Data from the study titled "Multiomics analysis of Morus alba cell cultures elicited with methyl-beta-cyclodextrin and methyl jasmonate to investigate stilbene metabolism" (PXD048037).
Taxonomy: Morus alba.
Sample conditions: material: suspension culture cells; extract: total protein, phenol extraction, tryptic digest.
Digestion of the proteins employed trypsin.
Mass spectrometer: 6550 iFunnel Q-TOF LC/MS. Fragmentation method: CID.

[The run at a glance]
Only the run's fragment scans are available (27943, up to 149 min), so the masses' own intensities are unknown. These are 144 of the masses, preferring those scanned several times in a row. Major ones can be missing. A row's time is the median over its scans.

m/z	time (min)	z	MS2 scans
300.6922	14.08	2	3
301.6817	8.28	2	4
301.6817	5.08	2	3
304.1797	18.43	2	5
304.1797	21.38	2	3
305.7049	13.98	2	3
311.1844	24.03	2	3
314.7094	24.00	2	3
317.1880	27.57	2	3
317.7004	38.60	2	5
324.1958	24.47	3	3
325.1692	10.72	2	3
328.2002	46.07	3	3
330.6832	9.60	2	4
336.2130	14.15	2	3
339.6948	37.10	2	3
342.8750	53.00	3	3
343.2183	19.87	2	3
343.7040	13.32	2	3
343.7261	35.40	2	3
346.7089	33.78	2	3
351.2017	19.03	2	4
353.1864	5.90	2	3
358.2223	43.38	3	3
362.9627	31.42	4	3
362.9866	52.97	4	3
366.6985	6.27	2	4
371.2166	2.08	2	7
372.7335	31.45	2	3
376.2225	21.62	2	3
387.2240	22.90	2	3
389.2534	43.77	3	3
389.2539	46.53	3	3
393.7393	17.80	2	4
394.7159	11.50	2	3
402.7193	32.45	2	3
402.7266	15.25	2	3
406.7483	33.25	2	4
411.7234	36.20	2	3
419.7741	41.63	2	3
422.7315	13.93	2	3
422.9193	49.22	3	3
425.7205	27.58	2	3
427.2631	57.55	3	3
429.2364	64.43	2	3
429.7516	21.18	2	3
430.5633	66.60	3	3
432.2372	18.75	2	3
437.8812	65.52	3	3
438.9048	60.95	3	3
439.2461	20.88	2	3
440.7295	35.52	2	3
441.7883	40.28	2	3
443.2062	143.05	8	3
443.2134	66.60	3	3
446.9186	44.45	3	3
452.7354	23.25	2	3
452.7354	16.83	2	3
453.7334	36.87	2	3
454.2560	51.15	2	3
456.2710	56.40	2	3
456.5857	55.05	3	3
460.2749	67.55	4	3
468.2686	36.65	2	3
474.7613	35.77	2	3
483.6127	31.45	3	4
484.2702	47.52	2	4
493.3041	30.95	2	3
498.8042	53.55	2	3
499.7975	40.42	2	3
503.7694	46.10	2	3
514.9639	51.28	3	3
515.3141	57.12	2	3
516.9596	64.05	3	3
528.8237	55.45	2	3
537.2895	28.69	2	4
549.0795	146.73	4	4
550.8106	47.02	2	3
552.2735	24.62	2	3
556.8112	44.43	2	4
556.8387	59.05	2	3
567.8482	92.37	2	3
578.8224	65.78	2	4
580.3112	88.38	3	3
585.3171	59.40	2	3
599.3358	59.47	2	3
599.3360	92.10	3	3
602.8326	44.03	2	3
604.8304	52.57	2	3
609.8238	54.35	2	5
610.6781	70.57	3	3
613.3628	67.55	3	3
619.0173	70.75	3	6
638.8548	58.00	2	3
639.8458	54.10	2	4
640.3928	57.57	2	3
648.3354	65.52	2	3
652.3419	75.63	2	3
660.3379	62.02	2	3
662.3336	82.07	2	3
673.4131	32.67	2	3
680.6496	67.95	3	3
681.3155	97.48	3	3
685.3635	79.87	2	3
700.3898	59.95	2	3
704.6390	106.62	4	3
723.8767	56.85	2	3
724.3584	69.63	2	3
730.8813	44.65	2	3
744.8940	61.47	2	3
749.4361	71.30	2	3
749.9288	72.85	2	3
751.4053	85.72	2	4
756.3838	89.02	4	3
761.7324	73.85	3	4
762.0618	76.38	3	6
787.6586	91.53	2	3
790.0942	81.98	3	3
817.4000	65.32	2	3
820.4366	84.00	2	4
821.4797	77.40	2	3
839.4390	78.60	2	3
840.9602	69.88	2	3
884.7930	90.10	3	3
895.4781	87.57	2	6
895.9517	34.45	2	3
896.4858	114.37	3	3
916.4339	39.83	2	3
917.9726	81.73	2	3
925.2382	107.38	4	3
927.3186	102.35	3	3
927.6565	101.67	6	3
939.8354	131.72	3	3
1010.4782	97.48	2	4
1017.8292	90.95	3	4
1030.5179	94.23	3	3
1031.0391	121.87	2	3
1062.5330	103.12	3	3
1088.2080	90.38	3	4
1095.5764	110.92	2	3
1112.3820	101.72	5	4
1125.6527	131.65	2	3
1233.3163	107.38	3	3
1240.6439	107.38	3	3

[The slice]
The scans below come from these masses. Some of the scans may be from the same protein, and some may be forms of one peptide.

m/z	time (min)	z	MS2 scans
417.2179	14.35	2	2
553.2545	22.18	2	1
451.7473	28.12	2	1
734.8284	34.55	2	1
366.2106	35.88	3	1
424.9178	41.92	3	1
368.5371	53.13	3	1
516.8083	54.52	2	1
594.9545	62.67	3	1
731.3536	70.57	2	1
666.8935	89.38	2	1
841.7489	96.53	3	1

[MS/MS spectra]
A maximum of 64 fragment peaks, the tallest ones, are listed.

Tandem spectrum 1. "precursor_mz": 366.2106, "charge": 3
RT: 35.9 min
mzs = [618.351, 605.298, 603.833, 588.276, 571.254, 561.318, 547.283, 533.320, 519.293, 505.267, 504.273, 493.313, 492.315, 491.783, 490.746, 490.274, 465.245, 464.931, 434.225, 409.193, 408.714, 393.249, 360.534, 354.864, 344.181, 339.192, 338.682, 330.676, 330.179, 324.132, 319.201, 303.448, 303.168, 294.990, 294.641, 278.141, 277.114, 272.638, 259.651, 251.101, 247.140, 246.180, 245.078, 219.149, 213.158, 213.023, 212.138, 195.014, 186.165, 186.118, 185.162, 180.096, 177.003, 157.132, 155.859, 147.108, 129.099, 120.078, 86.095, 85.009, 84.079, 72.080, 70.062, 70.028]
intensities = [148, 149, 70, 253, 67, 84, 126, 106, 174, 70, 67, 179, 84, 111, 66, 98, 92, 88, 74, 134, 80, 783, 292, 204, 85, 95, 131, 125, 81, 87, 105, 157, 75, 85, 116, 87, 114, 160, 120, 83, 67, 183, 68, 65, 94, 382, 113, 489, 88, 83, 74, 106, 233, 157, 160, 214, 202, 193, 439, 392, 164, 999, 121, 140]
Fragment matches:
m/z 246.180: y2 +VK
m/z 393.249: y3 +F
m/z 492.315: y4 +V
m/z 605.298: b5
m/z 212.138: b2-H2O
m/z 588.276: b5-NH3
m/z 294.641: b5-NH3 2+
m/z 344.181: b6-NH3 2+
m/z 360.534: parent-NH3 3+
m/z 72.080: immonium V
m/z 84.079: immonium K-NH3
m/z 120.078: immonium F
Best hit: TKFNNVFVK, probability 90%
Protein: Polyadenylate-binding protein (L484_002253, W9SEC5, Morus notabilis)

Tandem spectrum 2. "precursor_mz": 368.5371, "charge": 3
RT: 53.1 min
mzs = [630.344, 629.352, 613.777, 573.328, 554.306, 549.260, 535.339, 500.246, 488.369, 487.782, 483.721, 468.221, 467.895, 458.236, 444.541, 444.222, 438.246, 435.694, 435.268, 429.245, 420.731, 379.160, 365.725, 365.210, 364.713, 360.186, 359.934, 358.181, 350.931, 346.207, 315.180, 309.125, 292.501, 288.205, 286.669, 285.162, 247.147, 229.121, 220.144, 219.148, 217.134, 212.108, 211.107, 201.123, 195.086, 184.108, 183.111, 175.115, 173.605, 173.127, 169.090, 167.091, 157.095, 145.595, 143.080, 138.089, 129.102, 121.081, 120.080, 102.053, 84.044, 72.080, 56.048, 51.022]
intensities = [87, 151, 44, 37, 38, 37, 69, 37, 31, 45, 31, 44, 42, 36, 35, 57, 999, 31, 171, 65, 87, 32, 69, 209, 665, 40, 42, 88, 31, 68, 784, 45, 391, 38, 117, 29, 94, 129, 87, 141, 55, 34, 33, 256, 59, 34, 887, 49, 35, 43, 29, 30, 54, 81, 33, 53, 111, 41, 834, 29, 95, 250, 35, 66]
Fragment matches:
m/z 288.205: y2 +LR
m/z 435.268: y3 +F
m/z 286.669: y4 2+ +H
m/z 629.352: y5 +G
m/z 315.180: y5 2+
m/z 364.713: y6 2+ +V
m/z 438.246: y7 2+ +F
m/z 292.501: y7 3+
m/z 487.782: y8 2+ +V
m/z 229.121: b2 +EV
m/z 211.107: b2-H2O
m/z 358.181: b3-H2O
m/z 102.053: a1
m/z 201.123: a2
m/z 167.091: internal GH-CO
m/z 195.086: internal GH
m/z 72.080: immonium V
m/z 84.044: immonium E-H2O
m/z 120.080: immonium F
m/z 121.081: immonium F M+1
Best hit: EVFVGHFLR, probability 99%
Protein: Polyadenylate-binding protein (L484_002253, W9SEC5, Morus notabilis)

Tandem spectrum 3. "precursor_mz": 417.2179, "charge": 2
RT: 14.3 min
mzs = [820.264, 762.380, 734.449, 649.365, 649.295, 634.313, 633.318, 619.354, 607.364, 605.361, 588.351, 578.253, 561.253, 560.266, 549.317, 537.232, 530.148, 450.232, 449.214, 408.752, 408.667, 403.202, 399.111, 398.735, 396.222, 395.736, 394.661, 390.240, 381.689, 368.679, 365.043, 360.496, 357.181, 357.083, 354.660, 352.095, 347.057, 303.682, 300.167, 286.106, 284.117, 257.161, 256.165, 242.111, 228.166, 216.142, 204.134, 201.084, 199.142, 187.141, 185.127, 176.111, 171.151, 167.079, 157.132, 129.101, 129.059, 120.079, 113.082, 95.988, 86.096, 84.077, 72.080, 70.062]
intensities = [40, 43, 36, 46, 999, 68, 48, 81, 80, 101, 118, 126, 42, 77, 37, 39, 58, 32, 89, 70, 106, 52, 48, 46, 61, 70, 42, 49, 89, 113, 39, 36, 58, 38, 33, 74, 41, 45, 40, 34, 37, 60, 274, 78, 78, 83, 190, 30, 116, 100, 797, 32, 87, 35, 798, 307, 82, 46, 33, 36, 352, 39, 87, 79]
Fragment matches:
m/z 204.134: y2 +GK
m/z 449.214: y4 +MN
m/z 578.253: y5 +E
m/z 649.295: y6 +A
m/z 762.380: y7 +L
m/z 381.689: y7 2+
m/z 185.127: b2 +AL
m/z 256.165: b3 +A
m/z 129.101: y1-H2O
m/z 300.167: y3-H2O
m/z 157.132: a2
m/z 201.084: internal AE
m/z 86.096: immonium L/I
Best hit: ALAEMNGK, probability 90%
Protein: Polyadenylate-binding protein (L484_002253, W9SEC5, Morus notabilis)

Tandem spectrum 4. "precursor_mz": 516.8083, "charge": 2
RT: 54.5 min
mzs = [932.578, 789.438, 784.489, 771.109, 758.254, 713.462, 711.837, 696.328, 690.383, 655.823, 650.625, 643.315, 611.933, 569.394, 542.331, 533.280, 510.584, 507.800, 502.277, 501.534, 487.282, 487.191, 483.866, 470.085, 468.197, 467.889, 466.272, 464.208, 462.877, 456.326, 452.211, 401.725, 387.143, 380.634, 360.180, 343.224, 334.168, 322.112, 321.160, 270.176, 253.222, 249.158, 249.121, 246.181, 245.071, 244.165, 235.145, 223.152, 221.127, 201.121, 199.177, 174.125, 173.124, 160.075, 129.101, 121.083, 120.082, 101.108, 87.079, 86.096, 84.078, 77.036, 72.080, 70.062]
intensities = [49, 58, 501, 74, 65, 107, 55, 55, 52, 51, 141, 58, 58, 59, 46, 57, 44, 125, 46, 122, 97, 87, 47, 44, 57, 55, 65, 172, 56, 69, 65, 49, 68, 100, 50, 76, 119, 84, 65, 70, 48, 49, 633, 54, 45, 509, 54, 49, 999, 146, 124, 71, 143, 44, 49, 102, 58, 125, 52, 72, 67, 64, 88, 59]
Fragment matches:
m/z 244.165: y2 +PK
m/z 456.326: y4 +LV
m/z 569.394: y5 +I
m/z 713.462: y7 +SG
m/z 784.489: y8 +A
m/z 249.121: b2 +TF
m/z 464.208: b5 +ASG
m/z 690.383: b7 +IL
m/z 789.438: b8 +V
m/z 129.101: y1-H2O
m/z 221.127: a2
m/z 507.800: parent-H2O 2+
m/z 70.062: immonium P
m/z 72.080: immonium V
m/z 86.096: immonium L/I
m/z 101.108: immonium K
m/z 120.082: immonium F
Best hit: TFASGILVPK, probability 98%
Protein: glycerophosphodiester phosphodiesterase (L484_014011, W9S0F2, Morus notabilis)

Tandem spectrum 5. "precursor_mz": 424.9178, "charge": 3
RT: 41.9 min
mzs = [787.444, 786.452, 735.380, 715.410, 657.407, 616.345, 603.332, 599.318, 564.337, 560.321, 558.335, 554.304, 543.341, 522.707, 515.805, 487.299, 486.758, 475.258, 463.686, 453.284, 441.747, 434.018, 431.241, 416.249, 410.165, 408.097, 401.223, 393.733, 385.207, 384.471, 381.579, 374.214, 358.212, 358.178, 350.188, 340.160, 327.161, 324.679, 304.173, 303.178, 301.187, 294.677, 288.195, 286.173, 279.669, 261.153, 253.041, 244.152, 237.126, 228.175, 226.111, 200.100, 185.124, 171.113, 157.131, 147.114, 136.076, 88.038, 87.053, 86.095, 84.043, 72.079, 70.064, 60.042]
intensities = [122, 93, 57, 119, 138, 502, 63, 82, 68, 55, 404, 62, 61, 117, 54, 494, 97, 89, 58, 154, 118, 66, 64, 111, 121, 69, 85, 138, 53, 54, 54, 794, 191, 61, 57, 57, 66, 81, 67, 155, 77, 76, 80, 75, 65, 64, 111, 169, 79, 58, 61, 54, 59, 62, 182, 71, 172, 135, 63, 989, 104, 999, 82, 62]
Fragment matches:
m/z 303.178: y2 +QR
m/z 374.214: y3 +A
m/z 487.299: y4 +L
m/z 244.152: y4 2+
m/z 558.335: y5 +A
m/z 279.669: y5 2+
m/z 657.407: y6 +V
m/z 515.805: y9 2+ +PLY
m/z 453.284: b4
m/z 616.345: b5 +Y
m/z 715.410: b6 +V
m/z 358.212: b6 2+
m/z 786.452: b7 +A
m/z 393.733: b7 2+
m/z 599.318: b5-NH3
m/z 171.113: internal VA
m/z 70.064: immonium P
m/z 72.079: immonium V
m/z 84.043: immonium Q-NH3
m/z 86.095: immonium L/I
m/z 136.076: immonium Y
Best hit: NKPLYVALAQR, probability 99%
Protein: Polyadenylate-binding protein (L484_002253, W9SEC5, Morus notabilis)

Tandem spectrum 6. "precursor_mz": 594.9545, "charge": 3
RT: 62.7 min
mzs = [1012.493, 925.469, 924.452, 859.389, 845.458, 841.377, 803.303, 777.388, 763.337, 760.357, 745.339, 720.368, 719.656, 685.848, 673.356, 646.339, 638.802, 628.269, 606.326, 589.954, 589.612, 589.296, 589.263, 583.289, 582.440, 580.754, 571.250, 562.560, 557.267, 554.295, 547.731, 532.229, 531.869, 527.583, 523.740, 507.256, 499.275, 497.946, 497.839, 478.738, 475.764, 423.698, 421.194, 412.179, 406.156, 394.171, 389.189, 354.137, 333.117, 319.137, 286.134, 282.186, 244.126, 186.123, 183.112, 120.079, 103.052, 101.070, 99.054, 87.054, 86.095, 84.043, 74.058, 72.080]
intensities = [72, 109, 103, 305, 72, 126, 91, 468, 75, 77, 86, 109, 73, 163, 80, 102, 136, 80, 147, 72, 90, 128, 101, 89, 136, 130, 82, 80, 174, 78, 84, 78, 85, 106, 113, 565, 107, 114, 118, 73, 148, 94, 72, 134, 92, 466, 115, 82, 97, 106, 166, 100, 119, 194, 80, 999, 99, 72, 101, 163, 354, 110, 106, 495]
Fragment matches:
m/z 74.058: y1 2+ +K
m/z 394.171: y3 +SC(cam)
m/z 507.256: y4 +L
m/z 606.326: y5 +V
m/z 720.368: y6 +N
m/z 777.388: y7 +G
m/z 924.452: y8 +F
m/z 859.389: b8
m/z 589.263: b11 2+ +FGN
m/z 638.802: b12 2+ +V
m/z 589.296: y5-NH3
m/z 760.357: y7-NH3
m/z 841.377: b8-H2O
m/z 421.194: b8-H2O 2+
m/z 580.754: b11-NH3 2+
m/z 319.137: internal FGN
m/z 354.137: internal HDT
m/z 72.080: immonium V
m/z 86.095: immonium L/I
m/z 87.054: immonium N
m/z 120.079: immonium F
Best hit: ALHDTFSSFGNVLSC(cam)K, probability 90%
Protein: Polyadenylate-binding protein (L484_002253, W9SEC5, Morus notabilis)

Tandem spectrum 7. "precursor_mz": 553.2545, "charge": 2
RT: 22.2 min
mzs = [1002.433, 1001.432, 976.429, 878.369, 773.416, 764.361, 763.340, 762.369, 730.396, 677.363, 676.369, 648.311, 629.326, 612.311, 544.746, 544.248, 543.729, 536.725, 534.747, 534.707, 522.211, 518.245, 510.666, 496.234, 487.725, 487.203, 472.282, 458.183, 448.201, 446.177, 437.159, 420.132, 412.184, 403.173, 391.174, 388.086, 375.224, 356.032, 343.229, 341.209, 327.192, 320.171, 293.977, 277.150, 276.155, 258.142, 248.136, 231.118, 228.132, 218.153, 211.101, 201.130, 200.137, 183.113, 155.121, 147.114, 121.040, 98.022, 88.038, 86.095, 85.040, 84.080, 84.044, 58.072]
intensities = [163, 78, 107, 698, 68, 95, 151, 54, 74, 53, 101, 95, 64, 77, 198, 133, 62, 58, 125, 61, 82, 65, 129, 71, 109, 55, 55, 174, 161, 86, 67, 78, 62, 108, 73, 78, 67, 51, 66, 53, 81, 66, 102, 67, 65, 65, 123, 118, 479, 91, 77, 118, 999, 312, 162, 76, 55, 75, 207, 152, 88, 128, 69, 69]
Fragment matches:
m/z 147.114: y1 +K
m/z 276.155: y2 +E
m/z 391.174: y3 +D
m/z 448.201: y4 +G
m/z 648.311: y6 +SI
m/z 763.340: y7 +D
m/z 878.369: y8 +D
m/z 496.234: y9 2+ +L
m/z 228.132: b2 +NL
m/z 458.183: b4 +DD
m/z 258.142: y2-H2O
m/z 487.725: y9-NH3 2+
m/z 200.137: a2
m/z 544.248: parent-H2O 2+
m/z 544.746: parent-NH3 2+
m/z 84.044: immonium E-H2O
m/z 84.080: immonium K-NH3
m/z 86.095: immonium L/I
m/z 88.038: immonium D
Best hit: NLDDSIGDEK, probability 95%
Protein: Polyadenylate-binding protein (L484_002253, W9SEC5, Morus notabilis)

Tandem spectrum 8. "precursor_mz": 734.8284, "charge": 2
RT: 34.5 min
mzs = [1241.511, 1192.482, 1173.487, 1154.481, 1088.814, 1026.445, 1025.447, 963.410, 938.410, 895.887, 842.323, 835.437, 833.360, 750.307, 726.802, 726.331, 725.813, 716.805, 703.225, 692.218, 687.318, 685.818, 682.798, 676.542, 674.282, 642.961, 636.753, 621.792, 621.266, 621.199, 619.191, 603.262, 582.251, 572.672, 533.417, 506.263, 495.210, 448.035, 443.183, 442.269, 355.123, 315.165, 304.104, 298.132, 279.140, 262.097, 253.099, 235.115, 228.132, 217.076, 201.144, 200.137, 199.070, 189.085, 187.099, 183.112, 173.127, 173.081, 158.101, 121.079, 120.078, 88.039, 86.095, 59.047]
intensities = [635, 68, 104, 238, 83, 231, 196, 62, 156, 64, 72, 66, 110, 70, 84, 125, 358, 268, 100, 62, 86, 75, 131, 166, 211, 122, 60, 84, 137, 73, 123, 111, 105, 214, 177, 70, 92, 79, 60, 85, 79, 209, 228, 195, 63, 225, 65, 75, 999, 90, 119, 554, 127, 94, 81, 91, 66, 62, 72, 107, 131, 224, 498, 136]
Fragment matches:
m/z 506.263: y4
m/z 938.410: y8
m/z 1025.447: y9 +S
m/z 1154.481: y10 +E
m/z 1241.511: y11 +S
m/z 621.266: y11 2+
m/z 228.132: b2 +NL
m/z 315.165: b3 +S
m/z 1173.487: b11-H2O
m/z 200.137: a2
m/z 725.813: parent-H2O 2+
m/z 189.085: internal ST
m/z 86.095: immonium L/I
m/z 88.039: immonium D
m/z 1026.445: y9 M+1
Best hit: NLSESTSDEDLMK, probability 90%
Protein: Polyadenylate-binding protein (L484_002253, W9SEC5, Morus notabilis)

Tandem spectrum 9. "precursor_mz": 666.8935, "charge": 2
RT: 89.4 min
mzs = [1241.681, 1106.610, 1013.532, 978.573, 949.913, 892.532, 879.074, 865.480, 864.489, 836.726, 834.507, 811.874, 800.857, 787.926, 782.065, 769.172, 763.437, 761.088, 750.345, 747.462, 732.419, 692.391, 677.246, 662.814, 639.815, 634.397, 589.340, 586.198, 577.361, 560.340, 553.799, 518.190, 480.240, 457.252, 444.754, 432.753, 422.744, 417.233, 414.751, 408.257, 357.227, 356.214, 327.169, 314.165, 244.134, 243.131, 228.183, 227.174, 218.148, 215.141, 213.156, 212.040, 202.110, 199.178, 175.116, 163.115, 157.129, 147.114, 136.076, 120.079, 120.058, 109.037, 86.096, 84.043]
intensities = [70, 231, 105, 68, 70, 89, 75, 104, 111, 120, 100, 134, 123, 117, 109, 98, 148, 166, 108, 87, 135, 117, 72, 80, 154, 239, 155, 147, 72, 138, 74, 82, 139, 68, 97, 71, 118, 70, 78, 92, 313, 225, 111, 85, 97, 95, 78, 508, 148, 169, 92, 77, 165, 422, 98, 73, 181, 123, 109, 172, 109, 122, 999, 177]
Fragment matches:
m/z 147.114: y1 +K
m/z 577.361: y5
m/z 692.391: y6 +D
m/z 763.437: y7 +A
m/z 864.489: y8 +T
m/z 432.753: y8 2+
m/z 1106.610: y10 +EI
m/z 553.799: y10 2+
m/z 227.174: b2 +LI
m/z 356.214: b3 +E
m/z 560.340: y5-NH3
m/z 199.178: a2
m/z 84.043: immonium E-H2O
m/z 86.096: immonium L/I
m/z 120.079: immonium F
Best hit: LIEITADIFGIK, probability 99%
Protein: 6-phosphogluconate dehydrogenase, decarboxylating (L484_026532, W9QZ41, Morus notabilis)

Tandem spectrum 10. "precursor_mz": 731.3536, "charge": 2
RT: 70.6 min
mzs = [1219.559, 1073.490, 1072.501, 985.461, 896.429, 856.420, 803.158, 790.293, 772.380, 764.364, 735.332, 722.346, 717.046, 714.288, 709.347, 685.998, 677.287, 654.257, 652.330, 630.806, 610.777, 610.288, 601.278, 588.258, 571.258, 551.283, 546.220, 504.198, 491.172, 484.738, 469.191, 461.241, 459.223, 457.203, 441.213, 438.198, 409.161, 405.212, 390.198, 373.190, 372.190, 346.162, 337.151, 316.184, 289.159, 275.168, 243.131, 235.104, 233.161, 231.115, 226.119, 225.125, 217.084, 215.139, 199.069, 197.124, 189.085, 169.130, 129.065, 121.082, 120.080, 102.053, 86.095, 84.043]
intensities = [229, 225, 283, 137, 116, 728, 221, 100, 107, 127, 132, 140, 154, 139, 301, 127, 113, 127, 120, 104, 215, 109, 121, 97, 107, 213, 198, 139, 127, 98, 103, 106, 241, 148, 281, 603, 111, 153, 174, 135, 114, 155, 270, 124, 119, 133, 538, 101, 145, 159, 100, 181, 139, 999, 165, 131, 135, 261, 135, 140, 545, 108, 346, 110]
Fragment matches:
m/z 337.151: y3 +SCK
m/z 438.198: y4 +T
m/z 551.283: y5 +I
m/z 652.330: y6 +T
m/z 709.347: y7 +G
m/z 856.420: y8 +F
m/z 985.461: y9 +E
m/z 1072.501: y10 +S
m/z 1219.559: y11 +F
m/z 610.288: y11 2+
m/z 243.131: b2 +EL
m/z 390.198: b3 +F
m/z 601.278: y11-H2O 2+
m/z 225.125: b2-H2O
m/z 372.190: b3-H2O
m/z 459.223: b4-H2O
m/z 588.258: b5-H2O
m/z 735.332: b6-H2O
m/z 102.053: a1
m/z 215.139: a2
m/z 722.346: parent-H2O 2+
m/z 189.085: internal TS
m/z 235.104: internal FS
m/z 316.184: internal TIT
m/z 84.043: immonium E-H2O
m/z 86.095: immonium L/I
m/z 120.080: immonium F
m/z 121.082: immonium F M+1
Best hit: ELFSEFGTITSCK, probability 99%
Protein: Polyadenylate-binding protein (L484_002253, W9SEC5, Morus notabilis)

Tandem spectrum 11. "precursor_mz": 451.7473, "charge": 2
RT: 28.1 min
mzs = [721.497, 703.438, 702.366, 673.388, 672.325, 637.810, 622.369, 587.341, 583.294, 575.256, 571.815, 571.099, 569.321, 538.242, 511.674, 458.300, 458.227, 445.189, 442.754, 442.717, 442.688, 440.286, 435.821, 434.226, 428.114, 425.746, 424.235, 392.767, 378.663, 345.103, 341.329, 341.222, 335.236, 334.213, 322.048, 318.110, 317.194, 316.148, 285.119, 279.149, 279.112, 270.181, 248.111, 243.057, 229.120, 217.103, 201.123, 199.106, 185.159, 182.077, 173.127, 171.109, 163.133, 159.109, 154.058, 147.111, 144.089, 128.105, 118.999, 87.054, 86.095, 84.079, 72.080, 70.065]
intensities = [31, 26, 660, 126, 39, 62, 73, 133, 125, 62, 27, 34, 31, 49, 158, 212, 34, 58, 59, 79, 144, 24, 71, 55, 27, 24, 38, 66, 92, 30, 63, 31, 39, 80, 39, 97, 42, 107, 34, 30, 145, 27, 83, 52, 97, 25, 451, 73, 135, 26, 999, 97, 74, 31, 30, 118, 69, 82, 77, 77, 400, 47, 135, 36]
Fragment matches:
m/z 147.111: y1 +K
m/z 458.300: y4 +PTL
m/z 587.341: y5 +E
m/z 702.366: y6 +D
m/z 201.123: b2 +SI
m/z 316.148: b3 +D
m/z 445.189: b4 +E
m/z 440.286: y4-H2O
m/z 569.321: y5-H2O
m/z 173.127: a2
m/z 199.106: internal PT
m/z 70.065: immonium P
m/z 84.079: immonium K-NH3
m/z 86.095: immonium L/I
Best hit: SIDEPTLK, probability 90%
Protein: glycerophosphodiester phosphodiesterase (L484_014011, W9S0F2, Morus notabilis)

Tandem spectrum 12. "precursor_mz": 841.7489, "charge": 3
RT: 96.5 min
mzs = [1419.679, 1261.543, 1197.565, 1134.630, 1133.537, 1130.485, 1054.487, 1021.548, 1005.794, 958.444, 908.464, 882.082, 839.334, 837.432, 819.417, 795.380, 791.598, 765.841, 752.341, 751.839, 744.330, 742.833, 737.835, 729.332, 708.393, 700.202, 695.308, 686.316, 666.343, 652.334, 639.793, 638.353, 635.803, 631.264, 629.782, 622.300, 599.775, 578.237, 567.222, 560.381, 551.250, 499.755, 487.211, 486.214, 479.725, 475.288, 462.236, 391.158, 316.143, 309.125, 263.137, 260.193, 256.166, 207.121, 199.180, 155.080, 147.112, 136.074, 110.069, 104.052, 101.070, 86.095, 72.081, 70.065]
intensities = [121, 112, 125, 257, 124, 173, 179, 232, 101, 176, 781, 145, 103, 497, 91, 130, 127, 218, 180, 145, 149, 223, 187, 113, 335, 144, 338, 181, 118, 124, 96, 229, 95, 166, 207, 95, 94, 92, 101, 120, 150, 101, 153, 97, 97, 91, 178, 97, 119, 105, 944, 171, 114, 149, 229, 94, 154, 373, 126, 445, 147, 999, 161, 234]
Fragment matches:
m/z 147.112: y1 +K
m/z 260.193: y2 +L
m/z 708.393: y6
m/z 837.432: y7 +E
m/z 908.464: y8 +A
m/z 1021.548: y9 +I
m/z 1134.630: y10 +L
m/z 666.343: b6
m/z 795.380: b7 +E
m/z 958.444: b8 +Y
m/z 479.725: b8 2+
m/z 1130.485: b10 +GD
m/z 1261.543: b11 +M
m/z 631.264: b11 2+
m/z 695.308: b12 2+ +Q
m/z 751.839: b13 2+ +L
m/z 819.417: y7-H2O
m/z 742.833: b13-H2O 2+
m/z 72.081: immonium V
m/z 86.095: immonium L/I
m/z 101.070: immonium Q
m/z 104.052: immonium M
m/z 110.069: immonium H
m/z 136.074: immonium Y
m/z 752.341: b13 2+ M+1
Best hit: MIHNGIEYGDMQLIAEAYDVLK, probability 99%
Protein: 6-phosphogluconate dehydrogenase, decarboxylating (L484_026532, W9QZ41, Morus notabilis)

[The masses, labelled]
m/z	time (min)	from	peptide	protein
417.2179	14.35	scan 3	ALAEMNGK	Polyadenylate-binding protein (W9SEC5)
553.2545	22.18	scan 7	NLDDSIGDEK	Polyadenylate-binding protein (W9SEC5)
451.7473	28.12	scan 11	SIDEPTLK	glycerophosphodiester phosphodiesterase (W9S0F2)
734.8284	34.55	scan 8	NLSESTSDEDLMK	Polyadenylate-binding protein (W9SEC5)
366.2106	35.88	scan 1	TKFNNVFVK	Polyadenylate-binding protein (W9SEC5)
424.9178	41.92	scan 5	NKPLYVALAQR	Polyadenylate-binding protein (W9SEC5)
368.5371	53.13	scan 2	EVFVGHFLR	Polyadenylate-binding protein (W9SEC5)
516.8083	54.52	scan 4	TFASGILVPK	glycerophosphodiester phosphodiesterase (W9S0F2)
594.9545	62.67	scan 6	ALHDTFSSFGNVLSC(cam)K	Polyadenylate-binding protein (W9SEC5)
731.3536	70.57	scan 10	ELFSEFGTITSCK	Polyadenylate-binding protein (W9SEC5)
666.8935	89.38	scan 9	LIEITADIFGIK	6-phosphogluconate dehydrogenase, decarboxylating (W9QZ41)
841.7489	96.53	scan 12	MIHNGIEYGDMQLIAEAYDVLK	6-phosphogluconate dehydrogenase, decarboxylating (W9QZ41)

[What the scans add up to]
- Scans 1, 2, 3, 5, 6, 7, 8 and 10: 8 peptides of Polyadenylate-binding protein (L484_002253, W9SEC5, Morus notabilis). These scans cover residues 131-146, 185-193, 204-225, 316-325, 328-340, 366-373 and 377-387 of its 639 residues.
- Scans 4 and 11: 2 peptides of glycerophosphodiester phosphodiesterase (L484_014011, W9S0F2, Morus notabilis). These scans cover residues 252-261 and 547-554 of its 748 residues.
- Scans 9 and 12: 2 peptides of 6-phosphogluconate dehydrogenase, decarboxylating (L484_026532, W9QZ41, Morus notabilis). These scans cover residues 188-209 and 235-246 of its 485 residues.